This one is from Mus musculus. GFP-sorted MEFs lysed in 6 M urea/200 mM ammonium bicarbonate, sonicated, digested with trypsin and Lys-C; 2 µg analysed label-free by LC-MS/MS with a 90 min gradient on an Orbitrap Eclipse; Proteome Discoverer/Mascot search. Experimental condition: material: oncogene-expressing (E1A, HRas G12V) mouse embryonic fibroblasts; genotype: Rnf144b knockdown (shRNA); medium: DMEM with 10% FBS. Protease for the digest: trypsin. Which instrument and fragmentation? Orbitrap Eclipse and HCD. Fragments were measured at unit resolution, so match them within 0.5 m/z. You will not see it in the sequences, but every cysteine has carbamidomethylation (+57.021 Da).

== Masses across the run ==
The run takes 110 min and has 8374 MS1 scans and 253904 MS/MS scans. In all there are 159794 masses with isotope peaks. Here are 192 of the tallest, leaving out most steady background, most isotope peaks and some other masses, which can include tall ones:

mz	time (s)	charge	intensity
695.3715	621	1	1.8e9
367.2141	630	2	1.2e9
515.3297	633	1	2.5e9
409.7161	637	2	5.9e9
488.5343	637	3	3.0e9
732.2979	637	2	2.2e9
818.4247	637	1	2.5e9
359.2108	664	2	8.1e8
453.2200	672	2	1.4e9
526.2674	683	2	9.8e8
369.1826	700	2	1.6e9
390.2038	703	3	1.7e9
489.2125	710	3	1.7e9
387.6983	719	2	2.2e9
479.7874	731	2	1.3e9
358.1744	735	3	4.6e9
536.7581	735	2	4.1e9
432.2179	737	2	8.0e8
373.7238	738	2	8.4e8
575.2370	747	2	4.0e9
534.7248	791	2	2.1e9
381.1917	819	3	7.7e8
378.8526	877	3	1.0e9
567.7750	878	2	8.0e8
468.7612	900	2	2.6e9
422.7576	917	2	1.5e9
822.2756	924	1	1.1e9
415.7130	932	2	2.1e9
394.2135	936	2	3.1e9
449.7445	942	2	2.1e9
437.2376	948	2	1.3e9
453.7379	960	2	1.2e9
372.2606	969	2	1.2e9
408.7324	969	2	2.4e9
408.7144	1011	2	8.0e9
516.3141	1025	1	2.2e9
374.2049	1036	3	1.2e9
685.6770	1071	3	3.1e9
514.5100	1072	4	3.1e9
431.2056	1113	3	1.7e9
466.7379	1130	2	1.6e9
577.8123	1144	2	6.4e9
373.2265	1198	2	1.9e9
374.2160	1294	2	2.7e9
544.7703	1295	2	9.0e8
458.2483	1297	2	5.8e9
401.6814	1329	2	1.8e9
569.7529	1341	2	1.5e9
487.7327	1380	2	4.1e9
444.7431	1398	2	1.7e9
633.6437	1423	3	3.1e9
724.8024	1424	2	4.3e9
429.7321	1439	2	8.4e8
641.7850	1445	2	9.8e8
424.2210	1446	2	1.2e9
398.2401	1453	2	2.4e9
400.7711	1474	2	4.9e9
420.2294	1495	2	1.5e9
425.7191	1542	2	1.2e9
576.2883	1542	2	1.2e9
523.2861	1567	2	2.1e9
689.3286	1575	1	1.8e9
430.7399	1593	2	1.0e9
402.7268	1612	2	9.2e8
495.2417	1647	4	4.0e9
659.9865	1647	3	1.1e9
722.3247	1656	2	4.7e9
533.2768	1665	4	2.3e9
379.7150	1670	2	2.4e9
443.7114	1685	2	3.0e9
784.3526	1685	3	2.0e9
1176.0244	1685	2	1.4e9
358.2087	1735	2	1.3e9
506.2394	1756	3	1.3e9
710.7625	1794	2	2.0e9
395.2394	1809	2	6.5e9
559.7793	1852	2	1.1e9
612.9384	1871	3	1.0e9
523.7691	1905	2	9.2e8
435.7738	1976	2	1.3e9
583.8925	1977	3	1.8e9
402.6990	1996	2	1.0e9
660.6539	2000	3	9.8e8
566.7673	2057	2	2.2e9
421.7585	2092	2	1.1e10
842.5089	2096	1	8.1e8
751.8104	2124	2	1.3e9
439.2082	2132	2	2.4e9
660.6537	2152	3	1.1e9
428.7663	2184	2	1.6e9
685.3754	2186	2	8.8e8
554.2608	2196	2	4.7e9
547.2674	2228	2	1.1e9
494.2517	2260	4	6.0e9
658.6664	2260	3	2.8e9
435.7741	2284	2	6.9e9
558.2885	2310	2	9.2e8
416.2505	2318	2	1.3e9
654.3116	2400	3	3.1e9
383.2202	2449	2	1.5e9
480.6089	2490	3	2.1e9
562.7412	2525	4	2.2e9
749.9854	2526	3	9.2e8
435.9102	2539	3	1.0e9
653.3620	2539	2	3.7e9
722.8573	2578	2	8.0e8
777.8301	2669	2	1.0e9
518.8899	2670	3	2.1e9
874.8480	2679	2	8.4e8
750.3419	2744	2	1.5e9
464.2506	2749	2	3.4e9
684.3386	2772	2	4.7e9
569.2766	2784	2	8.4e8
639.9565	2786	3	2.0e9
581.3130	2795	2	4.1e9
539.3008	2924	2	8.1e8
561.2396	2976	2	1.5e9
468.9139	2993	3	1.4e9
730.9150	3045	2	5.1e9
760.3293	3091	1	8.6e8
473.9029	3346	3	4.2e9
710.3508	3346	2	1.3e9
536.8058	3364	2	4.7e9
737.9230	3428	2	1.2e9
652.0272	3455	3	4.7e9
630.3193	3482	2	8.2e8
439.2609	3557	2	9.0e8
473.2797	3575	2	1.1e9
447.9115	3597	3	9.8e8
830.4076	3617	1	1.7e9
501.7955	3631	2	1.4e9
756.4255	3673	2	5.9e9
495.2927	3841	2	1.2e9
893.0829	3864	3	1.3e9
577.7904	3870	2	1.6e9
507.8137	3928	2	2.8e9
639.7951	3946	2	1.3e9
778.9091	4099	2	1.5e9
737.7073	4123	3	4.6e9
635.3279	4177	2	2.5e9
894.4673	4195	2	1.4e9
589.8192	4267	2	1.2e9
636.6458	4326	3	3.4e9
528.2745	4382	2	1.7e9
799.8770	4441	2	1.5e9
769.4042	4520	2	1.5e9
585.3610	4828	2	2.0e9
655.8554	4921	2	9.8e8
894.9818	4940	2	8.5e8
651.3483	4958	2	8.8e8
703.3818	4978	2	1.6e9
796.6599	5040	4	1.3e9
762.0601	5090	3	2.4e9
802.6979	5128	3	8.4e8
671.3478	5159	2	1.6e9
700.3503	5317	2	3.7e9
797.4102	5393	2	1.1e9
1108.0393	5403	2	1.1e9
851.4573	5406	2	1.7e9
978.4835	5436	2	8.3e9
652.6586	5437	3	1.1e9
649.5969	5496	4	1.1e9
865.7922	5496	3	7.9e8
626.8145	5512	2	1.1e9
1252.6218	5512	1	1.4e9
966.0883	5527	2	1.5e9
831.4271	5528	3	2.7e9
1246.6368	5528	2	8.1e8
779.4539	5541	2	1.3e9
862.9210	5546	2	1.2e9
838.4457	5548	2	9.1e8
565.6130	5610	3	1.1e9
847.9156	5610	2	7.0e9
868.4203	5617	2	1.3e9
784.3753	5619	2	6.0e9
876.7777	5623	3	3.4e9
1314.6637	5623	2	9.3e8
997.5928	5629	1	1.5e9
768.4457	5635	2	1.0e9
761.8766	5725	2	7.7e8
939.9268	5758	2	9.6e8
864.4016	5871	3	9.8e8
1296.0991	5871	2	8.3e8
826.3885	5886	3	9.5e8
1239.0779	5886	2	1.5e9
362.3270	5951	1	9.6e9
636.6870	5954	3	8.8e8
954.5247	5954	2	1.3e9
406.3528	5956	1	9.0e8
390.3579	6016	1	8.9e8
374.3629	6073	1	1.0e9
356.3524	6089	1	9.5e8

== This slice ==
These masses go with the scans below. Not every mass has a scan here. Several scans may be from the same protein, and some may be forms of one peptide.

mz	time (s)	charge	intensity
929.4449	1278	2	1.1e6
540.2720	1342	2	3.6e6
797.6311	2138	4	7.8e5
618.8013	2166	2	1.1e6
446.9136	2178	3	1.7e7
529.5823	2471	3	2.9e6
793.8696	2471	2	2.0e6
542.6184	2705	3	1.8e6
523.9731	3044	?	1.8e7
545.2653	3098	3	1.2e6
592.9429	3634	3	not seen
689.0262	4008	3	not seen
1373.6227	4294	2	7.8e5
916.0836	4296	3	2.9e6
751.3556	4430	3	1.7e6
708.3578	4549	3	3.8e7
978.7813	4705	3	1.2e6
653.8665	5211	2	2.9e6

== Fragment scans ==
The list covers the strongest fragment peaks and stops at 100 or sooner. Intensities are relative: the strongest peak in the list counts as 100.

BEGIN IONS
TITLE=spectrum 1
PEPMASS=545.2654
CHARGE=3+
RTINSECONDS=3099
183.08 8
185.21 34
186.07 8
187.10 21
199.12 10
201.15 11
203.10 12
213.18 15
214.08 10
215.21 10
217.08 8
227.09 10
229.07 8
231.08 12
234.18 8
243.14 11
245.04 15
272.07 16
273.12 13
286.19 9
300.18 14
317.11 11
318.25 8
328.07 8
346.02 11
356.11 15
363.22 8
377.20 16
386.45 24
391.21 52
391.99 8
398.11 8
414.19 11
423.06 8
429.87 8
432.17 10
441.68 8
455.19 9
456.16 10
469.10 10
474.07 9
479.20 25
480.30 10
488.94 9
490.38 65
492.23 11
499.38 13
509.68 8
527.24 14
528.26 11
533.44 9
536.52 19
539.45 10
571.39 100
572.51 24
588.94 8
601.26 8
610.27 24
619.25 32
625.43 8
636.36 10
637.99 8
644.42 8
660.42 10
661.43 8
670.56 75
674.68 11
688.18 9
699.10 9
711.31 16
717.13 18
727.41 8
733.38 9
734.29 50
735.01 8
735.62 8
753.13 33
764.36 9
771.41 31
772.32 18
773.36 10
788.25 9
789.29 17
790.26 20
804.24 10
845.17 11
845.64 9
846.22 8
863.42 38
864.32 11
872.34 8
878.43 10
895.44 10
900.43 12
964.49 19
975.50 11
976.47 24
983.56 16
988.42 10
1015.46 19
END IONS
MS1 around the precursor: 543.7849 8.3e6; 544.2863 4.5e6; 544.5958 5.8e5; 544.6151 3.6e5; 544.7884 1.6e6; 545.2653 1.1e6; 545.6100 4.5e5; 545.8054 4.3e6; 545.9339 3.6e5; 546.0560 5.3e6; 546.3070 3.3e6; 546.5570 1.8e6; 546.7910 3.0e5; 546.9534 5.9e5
Peptide call: RLWDVTEDEVSER
Reliability: 0.99
Fragment annotation:
mz,ion
571.39,b(4)
670.56,b(5)
490.38,y(4)
391.21,y(3)
734.29,y(6)
863.42,y(7)
619.25,y(5)
771.41,b(6)
572.51,b(4)+i
386.45,b(6)^2
1015.46,b(8)
964.49,y(8)
772.32,b(6)+i
900.43,b(7)
864.32,y(7)+i
456.16,b(3)
432.17,y(7)^2
539.45,p-H2O^3
286.19,b(4)^2 or y(2)-H2O

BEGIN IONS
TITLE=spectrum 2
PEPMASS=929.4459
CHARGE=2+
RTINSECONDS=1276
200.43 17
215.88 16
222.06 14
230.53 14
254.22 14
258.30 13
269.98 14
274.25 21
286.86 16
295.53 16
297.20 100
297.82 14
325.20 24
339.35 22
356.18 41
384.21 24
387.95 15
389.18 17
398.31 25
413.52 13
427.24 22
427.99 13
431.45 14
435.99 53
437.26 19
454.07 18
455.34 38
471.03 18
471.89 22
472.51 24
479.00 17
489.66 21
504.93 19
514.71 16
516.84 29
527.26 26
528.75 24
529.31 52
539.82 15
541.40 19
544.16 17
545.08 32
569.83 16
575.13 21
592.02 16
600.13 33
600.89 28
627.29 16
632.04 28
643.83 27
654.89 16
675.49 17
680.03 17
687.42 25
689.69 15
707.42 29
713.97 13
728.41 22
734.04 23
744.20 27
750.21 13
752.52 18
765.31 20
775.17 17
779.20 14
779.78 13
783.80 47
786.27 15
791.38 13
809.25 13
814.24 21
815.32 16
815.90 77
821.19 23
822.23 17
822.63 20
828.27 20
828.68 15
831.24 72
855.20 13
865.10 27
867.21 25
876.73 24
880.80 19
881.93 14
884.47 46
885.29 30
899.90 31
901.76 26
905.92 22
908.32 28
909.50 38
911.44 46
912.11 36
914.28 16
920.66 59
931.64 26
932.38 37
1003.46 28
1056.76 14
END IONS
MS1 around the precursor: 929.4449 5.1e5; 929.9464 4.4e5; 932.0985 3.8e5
Peptide call: PAQSASSPEATSGSAGPVEK
Reliability: 0.99
Fragment annotation:
mz,ion
297.20,b(3)
831.24,y(9)
920.66,p-H2O^2
529.31,y(5)
356.18,a(4)
455.34,b(5)
932.38,y(10)
600.13,y(6)
908.32,b(10)-H2O
1003.46,y(11)
744.20,y(8)
687.42,y(7)
384.21,b(4)
427.24,a(5)
437.26,b(5)-H2O
855.20,b(9)

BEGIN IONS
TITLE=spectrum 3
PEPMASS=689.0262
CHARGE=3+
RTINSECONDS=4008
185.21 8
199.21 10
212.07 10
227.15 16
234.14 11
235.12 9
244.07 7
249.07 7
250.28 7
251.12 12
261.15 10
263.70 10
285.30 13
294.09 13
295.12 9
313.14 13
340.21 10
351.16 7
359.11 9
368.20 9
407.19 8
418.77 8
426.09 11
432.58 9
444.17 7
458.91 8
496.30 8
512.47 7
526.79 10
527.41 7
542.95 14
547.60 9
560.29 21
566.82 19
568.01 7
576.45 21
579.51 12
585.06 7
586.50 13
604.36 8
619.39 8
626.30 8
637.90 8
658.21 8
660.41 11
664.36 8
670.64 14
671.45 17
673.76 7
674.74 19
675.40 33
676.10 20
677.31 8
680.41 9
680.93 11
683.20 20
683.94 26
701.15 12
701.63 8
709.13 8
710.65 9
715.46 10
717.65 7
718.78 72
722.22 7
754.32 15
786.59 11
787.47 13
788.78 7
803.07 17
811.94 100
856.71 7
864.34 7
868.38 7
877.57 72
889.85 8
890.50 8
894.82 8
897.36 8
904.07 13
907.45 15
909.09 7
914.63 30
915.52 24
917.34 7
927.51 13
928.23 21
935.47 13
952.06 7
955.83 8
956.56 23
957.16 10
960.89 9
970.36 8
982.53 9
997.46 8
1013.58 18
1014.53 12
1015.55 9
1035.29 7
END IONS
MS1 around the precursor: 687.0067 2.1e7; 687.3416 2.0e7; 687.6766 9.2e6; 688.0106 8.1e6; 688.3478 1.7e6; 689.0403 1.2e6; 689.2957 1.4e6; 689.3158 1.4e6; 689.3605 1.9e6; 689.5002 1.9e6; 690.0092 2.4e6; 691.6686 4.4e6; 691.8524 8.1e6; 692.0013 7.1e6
Peptide call: GPGTMWSPTHVQVTVLQAR
Reliability: 0.99
Fragment annotation:
mz,ion
811.94,y(14)^2
718.78,y(13)^2
914.63,y(8)
683.20,p-H2O^3
1013.58,y(9)
313.14,b(4)
927.51,y(16)^2
586.50,y(5)
1014.53,y(9)+i
786.59,y(7)
212.07,b(3)
526.79,b(10)^2
626.30,y(11)^2
444.17,b(5)

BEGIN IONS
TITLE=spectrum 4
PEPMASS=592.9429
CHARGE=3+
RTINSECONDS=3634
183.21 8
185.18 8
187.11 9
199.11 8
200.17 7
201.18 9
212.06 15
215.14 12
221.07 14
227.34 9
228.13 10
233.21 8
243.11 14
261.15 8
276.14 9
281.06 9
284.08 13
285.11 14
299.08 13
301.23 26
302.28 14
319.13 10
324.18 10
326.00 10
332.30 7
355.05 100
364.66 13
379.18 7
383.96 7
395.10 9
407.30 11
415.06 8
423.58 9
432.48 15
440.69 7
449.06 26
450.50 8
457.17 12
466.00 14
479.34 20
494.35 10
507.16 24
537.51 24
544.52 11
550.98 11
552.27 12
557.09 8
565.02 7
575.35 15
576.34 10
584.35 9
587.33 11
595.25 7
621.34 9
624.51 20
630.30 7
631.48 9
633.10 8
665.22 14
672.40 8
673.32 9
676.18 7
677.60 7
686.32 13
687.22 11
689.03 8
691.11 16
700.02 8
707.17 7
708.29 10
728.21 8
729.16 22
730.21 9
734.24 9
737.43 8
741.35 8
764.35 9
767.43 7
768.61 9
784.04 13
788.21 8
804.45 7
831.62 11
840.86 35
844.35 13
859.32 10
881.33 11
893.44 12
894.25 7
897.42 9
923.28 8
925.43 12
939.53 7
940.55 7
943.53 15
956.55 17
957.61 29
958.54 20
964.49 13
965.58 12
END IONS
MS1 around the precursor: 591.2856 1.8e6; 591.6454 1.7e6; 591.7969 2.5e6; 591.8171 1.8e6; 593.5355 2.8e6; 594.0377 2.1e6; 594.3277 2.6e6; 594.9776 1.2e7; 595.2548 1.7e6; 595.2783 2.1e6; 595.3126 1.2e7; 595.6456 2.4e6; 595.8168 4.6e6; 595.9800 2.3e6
Peptide call: PNWDYHAEVQAFGSR
Reliability: 0.99
Fragment annotation:
mz,ion
840.86,y(14)^2
507.16,b(8)^2
212.06,b(2)
665.22,y(6)
466.00,y(4)
964.49,y(9)
893.44,y(8)
407.30,b(6)^2
319.13,y(3)
764.35,y(7)
894.25,y(8)+i
676.18,b(5)

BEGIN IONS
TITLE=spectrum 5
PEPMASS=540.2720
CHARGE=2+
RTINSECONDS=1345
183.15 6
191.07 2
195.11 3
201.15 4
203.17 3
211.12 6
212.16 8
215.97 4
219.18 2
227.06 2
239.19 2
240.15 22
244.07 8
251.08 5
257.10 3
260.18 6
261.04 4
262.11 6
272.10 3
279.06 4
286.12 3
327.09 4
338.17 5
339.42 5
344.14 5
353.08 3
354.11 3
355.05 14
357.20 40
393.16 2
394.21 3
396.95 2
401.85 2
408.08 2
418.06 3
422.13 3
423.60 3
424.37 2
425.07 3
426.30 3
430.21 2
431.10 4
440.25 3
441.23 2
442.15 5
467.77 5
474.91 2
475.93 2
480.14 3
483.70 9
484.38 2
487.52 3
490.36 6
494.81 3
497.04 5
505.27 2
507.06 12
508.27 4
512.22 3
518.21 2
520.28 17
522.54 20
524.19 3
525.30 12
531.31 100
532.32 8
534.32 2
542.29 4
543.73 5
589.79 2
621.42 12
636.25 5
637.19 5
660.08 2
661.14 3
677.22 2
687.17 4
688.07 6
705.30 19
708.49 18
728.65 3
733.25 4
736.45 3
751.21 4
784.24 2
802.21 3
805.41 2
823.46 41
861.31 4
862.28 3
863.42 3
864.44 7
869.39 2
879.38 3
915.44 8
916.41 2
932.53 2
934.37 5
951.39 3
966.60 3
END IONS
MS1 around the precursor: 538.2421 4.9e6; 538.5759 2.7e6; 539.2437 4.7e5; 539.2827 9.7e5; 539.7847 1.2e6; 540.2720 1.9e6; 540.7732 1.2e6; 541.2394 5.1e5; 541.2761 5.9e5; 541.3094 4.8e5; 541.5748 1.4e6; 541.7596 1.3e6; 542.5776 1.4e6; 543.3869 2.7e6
Peptide call: QQDSTYPIK
Reliability: 0.98
Fragment annotation:
mz,ion
531.31,p-H2O^2
823.46,y(7)
357.20,y(3)
240.15,b(2)-NH3
705.30,b(6)-H2O
708.49,y(6)
520.28,y(4)
355.05,b(3)-NH3 or y(6)^2
621.42,y(5)
915.44,b(8)-H2O
260.18,y(2)
442.15,b(4)-NH3
344.14,a(3)
542.29,b(5)-H2O
354.11,b(3)-H2O
257.10,b(2)
239.19,b(2)-H2O
805.41,y(7)-H2O

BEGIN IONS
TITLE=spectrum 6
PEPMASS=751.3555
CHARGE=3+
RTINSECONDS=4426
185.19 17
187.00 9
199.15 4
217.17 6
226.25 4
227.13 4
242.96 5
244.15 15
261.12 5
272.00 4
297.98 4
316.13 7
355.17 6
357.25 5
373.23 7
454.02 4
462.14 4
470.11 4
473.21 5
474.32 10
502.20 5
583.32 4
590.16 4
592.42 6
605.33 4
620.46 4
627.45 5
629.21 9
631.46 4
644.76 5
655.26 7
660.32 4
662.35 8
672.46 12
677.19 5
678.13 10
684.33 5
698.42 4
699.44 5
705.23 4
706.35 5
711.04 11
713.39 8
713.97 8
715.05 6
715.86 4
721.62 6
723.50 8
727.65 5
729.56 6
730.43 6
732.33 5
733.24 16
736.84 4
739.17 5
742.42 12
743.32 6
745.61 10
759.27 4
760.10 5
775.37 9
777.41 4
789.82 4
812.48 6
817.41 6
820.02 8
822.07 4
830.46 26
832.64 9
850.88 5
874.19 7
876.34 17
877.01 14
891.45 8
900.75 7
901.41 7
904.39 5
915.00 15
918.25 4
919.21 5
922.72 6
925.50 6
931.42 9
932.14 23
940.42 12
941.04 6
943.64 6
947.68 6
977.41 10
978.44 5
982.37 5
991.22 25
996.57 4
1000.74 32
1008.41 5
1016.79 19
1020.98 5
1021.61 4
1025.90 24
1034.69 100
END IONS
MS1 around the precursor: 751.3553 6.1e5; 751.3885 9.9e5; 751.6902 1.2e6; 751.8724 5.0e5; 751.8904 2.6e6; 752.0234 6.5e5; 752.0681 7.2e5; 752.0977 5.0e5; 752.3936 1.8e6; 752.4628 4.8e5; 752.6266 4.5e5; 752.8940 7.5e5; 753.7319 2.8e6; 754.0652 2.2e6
Peptide call: ALSTQSNSHSFDSDLECLLK
Reliability: 0.99
Fragment annotation:
mz,ion
1034.69,y(18)^2
991.22,y(17)^2
185.19,b(2)
876.34,y(15)^2
244.15,a(3)
940.42,b(17)^2 or y(16)^2
977.41,y(8)
745.61,p-H2O^3
931.42,b(17)-H2O^2 or y(16)-H2O^2
775.37,y(6)
662.35,y(5)
723.50,y(12)-H2O^2
978.44,y(8)+i

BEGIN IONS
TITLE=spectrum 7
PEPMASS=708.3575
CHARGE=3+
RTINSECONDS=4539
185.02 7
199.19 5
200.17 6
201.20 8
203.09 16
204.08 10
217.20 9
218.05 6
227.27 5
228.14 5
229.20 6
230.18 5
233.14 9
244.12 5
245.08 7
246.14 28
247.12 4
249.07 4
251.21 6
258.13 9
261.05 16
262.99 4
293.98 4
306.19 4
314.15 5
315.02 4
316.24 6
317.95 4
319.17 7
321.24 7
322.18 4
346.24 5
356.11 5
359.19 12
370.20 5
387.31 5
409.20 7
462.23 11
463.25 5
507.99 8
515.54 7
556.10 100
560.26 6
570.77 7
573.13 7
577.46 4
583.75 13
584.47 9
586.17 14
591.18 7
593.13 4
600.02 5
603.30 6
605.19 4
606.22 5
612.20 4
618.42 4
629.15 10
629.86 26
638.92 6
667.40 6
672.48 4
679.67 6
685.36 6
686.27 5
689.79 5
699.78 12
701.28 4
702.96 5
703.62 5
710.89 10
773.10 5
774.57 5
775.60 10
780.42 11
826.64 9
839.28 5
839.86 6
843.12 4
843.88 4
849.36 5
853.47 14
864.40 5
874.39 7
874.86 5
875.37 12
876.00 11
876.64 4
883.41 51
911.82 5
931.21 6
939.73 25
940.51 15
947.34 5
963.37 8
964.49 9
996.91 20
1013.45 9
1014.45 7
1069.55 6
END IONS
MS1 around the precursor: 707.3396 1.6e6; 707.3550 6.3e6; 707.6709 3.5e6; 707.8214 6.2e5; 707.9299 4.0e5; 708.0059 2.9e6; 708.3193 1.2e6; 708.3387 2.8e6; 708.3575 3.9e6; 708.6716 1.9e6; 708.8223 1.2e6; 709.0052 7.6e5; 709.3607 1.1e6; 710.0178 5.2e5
Peptide call: MLRTESDDLHTFLFEIR
Reliability: 0.90
Fragment annotation:
mz,ion
996.91,y(16)^2
780.42,b(13)^2
217.20,a(2)
245.08,b(2)

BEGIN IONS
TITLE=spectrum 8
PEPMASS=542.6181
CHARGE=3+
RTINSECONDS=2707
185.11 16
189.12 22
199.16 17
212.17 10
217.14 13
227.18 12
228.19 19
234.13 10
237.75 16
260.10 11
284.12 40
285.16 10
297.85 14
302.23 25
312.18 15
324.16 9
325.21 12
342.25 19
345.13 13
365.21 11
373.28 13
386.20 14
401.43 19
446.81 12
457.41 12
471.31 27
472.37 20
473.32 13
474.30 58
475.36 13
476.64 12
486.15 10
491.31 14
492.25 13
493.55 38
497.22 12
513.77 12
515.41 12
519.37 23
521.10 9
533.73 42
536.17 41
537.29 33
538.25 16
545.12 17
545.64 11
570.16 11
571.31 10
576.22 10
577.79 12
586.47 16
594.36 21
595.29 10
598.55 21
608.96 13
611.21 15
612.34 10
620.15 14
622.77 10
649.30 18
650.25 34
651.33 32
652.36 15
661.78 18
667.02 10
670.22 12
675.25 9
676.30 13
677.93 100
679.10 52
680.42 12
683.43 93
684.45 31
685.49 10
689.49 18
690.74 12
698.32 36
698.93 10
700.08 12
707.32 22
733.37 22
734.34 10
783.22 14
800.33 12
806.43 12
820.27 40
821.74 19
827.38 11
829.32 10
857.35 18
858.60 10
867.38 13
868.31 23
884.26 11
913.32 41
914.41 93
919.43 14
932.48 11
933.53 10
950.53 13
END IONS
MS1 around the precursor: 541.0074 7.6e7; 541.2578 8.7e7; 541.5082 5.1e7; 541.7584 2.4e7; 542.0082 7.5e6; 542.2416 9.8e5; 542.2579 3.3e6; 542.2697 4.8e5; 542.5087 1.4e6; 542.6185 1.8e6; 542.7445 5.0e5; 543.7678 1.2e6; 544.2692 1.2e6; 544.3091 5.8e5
Peptide call: NHIQTLVSGMAPTTR
Reliability: 0.99
Fragment annotation:
mz,ion
474.30,y(4)
820.27,y(8)
707.32,b(6)
733.37,y(7)
594.36,b(5)
297.85,b(5)^2
919.43,y(9)
950.53,b(9)
676.30,y(6)
475.36,y(4)+i
806.43,b(7)
365.21,b(3)
595.29,b(5)+i
234.13,b(2)-H2O
734.34,y(7)+i

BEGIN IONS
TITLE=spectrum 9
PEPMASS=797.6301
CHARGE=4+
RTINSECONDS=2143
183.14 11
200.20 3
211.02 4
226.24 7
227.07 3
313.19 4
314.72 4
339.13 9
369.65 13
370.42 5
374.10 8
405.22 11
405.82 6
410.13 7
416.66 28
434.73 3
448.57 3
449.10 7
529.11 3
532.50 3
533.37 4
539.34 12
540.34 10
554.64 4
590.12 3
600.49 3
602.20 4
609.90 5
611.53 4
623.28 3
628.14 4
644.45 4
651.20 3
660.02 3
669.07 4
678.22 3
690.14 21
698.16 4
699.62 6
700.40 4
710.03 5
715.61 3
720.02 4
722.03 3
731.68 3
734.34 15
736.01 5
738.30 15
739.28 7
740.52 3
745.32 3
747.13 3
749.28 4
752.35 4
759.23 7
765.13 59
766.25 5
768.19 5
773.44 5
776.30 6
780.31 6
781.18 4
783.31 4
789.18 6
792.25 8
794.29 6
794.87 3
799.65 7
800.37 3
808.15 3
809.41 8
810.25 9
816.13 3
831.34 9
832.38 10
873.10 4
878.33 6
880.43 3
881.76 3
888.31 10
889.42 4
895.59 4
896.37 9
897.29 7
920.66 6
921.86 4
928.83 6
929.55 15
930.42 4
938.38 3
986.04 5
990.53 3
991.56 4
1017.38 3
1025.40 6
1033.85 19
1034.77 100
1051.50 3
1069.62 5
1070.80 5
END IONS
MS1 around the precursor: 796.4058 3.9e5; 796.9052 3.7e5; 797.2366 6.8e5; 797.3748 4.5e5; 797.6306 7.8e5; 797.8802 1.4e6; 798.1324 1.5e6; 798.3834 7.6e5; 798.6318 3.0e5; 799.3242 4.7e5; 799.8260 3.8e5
Peptide call: PIQAEAQASPGAPINQSGHQDTTGPGSTDAQR
Reliability: 0.99
Fragment annotation:
mz,ion
765.13,y(23)^3
416.66,y(8)^2
1033.85,y(20)^2
738.30,b(7)
734.34,y(7)
369.65,b(7)^2
183.14,a(2)
405.22,b(8)^2
888.31,y(9)
896.37,b(9)
339.13,b(3)
831.34,y(8)
809.41,b(8)
374.10,y(3)
739.28,b(7)+i
410.13,b(4)
897.29,b(9)+i
928.83,y(18)^2
889.42,y(9)+i
211.02,b(2)

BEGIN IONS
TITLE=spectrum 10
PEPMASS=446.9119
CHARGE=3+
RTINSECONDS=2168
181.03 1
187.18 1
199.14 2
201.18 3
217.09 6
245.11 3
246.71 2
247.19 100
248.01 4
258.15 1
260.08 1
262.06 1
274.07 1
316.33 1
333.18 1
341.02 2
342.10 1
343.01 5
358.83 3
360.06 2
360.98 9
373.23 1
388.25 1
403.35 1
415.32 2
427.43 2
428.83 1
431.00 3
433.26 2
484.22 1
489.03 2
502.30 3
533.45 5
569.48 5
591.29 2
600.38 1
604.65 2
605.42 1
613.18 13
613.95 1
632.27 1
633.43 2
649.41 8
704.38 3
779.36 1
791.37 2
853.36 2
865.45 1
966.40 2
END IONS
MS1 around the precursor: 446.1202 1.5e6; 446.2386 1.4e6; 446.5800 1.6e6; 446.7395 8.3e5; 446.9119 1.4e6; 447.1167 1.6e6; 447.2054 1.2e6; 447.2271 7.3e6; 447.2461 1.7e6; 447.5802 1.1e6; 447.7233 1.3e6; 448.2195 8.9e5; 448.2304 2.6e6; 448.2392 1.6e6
Peptide call: not identified

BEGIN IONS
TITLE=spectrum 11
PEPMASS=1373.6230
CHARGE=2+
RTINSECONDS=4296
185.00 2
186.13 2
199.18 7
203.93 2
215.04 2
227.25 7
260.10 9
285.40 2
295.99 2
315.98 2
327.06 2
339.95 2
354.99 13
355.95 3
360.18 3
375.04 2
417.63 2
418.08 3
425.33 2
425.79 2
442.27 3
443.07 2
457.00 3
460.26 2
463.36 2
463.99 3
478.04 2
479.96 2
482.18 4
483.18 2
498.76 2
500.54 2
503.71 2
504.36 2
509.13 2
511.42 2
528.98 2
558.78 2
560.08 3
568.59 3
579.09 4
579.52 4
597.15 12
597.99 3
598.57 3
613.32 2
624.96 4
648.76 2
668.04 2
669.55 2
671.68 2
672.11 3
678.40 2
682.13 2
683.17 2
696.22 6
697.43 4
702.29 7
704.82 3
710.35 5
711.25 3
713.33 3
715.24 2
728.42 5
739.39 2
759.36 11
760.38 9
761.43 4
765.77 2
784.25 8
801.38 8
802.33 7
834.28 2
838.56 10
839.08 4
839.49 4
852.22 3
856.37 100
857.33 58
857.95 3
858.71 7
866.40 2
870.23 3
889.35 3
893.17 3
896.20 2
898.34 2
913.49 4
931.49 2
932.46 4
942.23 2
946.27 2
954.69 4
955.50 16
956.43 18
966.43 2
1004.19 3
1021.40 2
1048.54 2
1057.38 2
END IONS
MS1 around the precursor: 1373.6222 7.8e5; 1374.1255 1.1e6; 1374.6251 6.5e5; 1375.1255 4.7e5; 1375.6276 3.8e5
Peptide call: ASNSPEQSSCLEGLDSEVPGPTEDLK
Reliability: 0.90
Fragment annotation:
mz,ion
856.37,y(8)
857.33,y(8)+i
955.50,y(9)
759.36,y(7)
260.10,y(2)
801.38,b(8)
784.25,b(8)-NH3
702.29,y(6)
696.22,b(7)-H2O
870.23,b(9)-H2O
360.18,b(4)

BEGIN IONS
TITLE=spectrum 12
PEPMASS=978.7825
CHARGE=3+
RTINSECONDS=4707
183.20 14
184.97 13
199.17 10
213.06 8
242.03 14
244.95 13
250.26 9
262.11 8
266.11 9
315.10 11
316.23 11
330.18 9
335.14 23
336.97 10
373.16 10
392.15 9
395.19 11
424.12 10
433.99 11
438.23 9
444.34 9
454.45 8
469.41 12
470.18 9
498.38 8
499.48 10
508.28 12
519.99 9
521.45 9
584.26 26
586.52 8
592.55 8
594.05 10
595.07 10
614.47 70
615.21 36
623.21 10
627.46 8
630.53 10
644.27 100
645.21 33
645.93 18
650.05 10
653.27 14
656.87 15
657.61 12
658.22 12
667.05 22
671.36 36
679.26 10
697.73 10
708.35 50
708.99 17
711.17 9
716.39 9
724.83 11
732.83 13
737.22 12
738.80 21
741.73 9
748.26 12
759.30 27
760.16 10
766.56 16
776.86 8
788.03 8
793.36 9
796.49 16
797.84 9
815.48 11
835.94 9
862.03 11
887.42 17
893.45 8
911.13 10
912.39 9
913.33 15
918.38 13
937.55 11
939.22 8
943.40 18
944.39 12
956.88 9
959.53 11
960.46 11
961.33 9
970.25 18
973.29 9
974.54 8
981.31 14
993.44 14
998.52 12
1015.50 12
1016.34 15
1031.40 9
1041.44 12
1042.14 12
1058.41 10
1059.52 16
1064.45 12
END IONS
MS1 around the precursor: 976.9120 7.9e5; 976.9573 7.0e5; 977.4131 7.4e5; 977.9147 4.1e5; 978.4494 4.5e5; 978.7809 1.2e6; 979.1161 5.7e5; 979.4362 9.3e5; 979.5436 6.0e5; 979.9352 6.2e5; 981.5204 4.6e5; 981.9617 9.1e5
Peptide call: EEHVTAFEDEGSYVIPDQQDPLVCR with an M+1 precursor
Reliability: 0.99
Fragment annotation:
mz,ion
644.27,y(5)
614.47,y(10)^2
645.21,y(5)+i
759.30,y(6)
335.14,y(2)
943.40,b(8)
887.42,y(7)
1015.50,y(8)
944.39,b(8)+i
1058.41,b(9)
760.16,y(6)+i

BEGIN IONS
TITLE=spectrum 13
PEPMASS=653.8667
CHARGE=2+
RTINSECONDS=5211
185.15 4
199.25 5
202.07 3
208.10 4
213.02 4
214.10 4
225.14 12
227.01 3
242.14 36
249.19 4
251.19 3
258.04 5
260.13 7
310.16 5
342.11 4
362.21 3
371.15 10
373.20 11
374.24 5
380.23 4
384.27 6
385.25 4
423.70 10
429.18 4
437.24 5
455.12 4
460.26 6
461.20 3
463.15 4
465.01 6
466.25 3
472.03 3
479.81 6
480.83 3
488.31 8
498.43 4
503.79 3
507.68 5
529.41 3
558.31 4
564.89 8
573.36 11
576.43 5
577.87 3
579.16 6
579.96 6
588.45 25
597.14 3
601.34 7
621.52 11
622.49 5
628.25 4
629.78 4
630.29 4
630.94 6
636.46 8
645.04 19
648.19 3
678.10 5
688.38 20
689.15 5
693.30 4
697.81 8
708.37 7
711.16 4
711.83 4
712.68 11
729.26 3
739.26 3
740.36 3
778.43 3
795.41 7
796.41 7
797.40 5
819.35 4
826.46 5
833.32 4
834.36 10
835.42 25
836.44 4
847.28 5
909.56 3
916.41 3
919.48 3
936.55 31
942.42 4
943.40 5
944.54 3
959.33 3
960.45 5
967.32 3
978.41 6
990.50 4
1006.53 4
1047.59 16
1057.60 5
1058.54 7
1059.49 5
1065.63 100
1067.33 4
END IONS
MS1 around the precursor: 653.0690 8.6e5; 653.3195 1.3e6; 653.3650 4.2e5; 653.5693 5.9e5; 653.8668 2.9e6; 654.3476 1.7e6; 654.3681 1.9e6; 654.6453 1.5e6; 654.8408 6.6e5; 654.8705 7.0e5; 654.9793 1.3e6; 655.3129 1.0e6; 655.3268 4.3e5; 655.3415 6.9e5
Peptide call: LQETFSLDLLK
Reliability: 0.99
Fragment annotation:
mz,ion
1065.63,y(9)
242.14,b(2)
936.55,y(8)
588.45,y(10)-H2O^2
835.42,y(7)
688.38,y(6)
645.04,p-H2O^2
1047.59,b(9)
225.14,b(2)-NH3
373.20,y(3)
371.15,b(3)
488.31,y(4)
260.13,y(2)
455.12,b(4)-NH3
836.44,y(7)+i
214.10,a(2)
819.35,b(7)
919.48,y(8)-NH3
916.41,b(8)-H2O

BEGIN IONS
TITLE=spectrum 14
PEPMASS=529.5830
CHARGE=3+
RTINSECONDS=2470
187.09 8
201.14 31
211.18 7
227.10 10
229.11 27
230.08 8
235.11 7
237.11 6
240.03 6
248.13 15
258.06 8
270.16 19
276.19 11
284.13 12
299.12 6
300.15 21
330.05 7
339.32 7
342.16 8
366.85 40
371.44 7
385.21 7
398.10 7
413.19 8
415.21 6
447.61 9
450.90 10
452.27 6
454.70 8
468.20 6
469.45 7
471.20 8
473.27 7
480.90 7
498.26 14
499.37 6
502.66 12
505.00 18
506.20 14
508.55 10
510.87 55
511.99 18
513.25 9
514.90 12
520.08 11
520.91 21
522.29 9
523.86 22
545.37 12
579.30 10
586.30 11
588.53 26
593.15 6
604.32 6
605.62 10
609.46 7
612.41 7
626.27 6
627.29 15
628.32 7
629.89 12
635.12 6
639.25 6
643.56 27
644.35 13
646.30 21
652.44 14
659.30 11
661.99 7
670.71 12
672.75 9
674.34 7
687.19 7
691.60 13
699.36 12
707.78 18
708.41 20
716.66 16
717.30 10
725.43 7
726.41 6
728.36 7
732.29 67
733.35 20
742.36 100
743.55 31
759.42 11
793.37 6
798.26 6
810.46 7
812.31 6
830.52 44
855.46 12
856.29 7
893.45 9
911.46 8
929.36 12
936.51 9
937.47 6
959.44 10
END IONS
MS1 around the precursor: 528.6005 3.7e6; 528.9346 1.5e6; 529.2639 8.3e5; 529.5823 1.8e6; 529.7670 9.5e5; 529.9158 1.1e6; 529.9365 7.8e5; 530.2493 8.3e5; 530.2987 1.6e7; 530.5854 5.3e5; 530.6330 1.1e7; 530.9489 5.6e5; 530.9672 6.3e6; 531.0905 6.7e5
Peptide call: RIPMEDIPEDEDK
Reliability: 0.98
Fragment annotation:
mz,ion
742.36,b(6)
732.29,y(6)
366.85,y(6)^2
743.55,b(6)+i
523.86,p-H2O^3
733.35,y(6)+i
270.16,b(2)
627.29,b(5)
506.20,y(4)
498.26,b(4)
545.37,y(9)^2
855.46,b(7)
659.30,y(11)^2
339.32,a(3)
856.29,b(7)+i
628.32,b(5)+i
499.37,b(4)+i

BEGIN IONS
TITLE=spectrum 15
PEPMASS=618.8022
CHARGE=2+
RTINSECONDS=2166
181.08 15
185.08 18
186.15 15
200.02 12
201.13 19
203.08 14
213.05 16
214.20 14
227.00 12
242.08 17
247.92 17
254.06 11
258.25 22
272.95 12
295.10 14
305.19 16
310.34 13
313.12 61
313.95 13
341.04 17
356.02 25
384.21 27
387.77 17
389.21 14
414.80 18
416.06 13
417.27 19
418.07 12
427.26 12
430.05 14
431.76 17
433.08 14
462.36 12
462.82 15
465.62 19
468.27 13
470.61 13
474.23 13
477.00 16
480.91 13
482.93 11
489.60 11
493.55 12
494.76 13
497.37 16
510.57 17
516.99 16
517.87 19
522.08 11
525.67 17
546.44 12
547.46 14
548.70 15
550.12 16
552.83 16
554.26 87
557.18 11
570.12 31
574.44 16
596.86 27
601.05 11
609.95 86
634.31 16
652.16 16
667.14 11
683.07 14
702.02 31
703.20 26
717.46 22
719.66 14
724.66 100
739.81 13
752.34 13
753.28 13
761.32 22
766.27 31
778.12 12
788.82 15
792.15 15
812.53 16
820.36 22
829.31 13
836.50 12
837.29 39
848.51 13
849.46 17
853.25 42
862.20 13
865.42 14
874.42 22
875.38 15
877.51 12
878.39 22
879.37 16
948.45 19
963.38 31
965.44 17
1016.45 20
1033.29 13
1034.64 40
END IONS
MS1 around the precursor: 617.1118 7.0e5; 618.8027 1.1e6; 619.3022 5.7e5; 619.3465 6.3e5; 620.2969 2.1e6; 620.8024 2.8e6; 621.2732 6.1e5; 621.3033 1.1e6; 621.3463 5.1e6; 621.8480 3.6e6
Peptide call: (pyro)-QSNAEGIHLER
Reliability: 0.99
Fragment annotation:
mz,ion
724.66,y(6)
554.26,y(4)
609.95,p-H2O^2
313.12,b(3)
853.25,y(7)
570.12,b(6)
384.21,b(4)
820.36,b(8)
417.27,y(3)
181.08,b(2)-H2O
295.10,b(3)-H2O

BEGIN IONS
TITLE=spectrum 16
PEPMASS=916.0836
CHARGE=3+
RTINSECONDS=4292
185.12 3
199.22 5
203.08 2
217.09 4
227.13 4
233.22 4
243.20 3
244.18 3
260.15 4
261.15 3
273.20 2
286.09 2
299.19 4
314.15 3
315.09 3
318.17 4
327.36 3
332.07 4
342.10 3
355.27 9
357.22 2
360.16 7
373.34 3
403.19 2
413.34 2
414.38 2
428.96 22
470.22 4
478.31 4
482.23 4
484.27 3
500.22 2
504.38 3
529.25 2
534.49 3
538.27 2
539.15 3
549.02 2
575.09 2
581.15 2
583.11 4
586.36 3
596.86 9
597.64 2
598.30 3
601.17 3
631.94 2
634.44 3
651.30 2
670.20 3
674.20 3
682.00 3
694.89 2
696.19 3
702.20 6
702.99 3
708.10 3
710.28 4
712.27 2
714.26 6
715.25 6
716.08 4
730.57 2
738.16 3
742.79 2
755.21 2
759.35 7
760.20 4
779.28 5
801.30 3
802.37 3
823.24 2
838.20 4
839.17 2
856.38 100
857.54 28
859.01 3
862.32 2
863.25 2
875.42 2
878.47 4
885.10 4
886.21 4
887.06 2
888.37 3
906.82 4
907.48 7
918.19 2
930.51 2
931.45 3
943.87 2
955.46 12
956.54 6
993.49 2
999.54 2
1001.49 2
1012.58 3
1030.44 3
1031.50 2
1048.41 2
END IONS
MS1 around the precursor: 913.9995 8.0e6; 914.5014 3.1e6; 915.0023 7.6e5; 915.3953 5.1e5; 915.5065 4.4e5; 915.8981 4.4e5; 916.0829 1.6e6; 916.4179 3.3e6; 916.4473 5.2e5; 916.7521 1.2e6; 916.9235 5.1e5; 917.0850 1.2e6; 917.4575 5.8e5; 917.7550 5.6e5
Same neutral mass as scan 11, at another charge and at about the same time. Recurring here: that scan's b(4), b(8), y(2), y(7), y(8) and y(9).
Peptide call: ASNSPEQSSCLEGLDSEVPGPTEDLK
Reliability: 0.99
Fragment annotation:
mz,ion
856.38,y(8)
857.54,y(8)+i
428.96,y(8)^2
955.46,y(9)
759.35,y(7)
360.16,b(4)
956.54,y(9)+i
714.26,b(7)
260.15,y(2)
760.20,y(7)+i
801.30,b(8)
888.37,b(9)
1048.41,b(10)

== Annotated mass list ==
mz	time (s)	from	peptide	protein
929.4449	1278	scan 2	PAQSASSPEATSGSAGPVEK	Nsd3
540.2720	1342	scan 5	QQDSTYPIK	Stt3a
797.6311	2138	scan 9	PIQAEAQASPGAPINQSGHQDTTGPGSTDAQR	Lrrfip1
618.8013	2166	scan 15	(pyro)-QSNAEGIHLER	Fryl
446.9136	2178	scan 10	no label	-
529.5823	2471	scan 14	RIPMEDIPEDEDK	Agpat4
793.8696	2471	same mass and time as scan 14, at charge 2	RIPMEDIPEDEDK	Agpat4
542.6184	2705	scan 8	NHIQTLVSGMAPTTR	Chtf18
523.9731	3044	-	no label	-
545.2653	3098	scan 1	RLWDVTEDEVSER	Odr4
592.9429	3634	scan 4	PNWDYHAEVQAFGSR	Mrpl44
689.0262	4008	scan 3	GPGTMWSPTHVQVTVLQAR	Rab11fip1
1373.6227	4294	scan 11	ASNSPEQSSCLEGLDSEVPGPTEDLK	Lrrfip1
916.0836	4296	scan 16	ASNSPEQSSCLEGLDSEVPGPTEDLK	Lrrfip1
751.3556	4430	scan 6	ALSTQSNSHSFDSDLECLLK	Nup214
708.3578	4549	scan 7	MLRTESDDLHTFLFEIR	Nup214
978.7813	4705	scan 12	EEHVTAFEDEGSYVIPDQQDPLVCR with an M+1 precursor	Fryl
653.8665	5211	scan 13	LQETFSLDLLK	Mrpl44

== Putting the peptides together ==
- Scans 4 and 13: 2 peptides of Large ribosomal subunit protein mL44 (Mrpl44, Q9CY73). These scans cover residues 64-89 of its 333 residues.
- Scans 6 and 7: 2 peptides of Nuclear pore complex protein Nup214 (Nup214, Q80U93). These scans cover residues 733-749 and 893-912 of its 2085 residues.
- Scans 9, 11 and 16: 2 peptides of Leucine-rich repeat flightless-interacting protein 1 (Lrrfip1, Q3UZ39). These scans cover residues 345-370 and 493-524 of its 729 residues.
- Scans 12 and 15: 2 peptides of FRY like transcription coactivator (Fryl, F8VQ05). These scans cover residues 1798-1808 and 2571-2595 of its 3007 residues.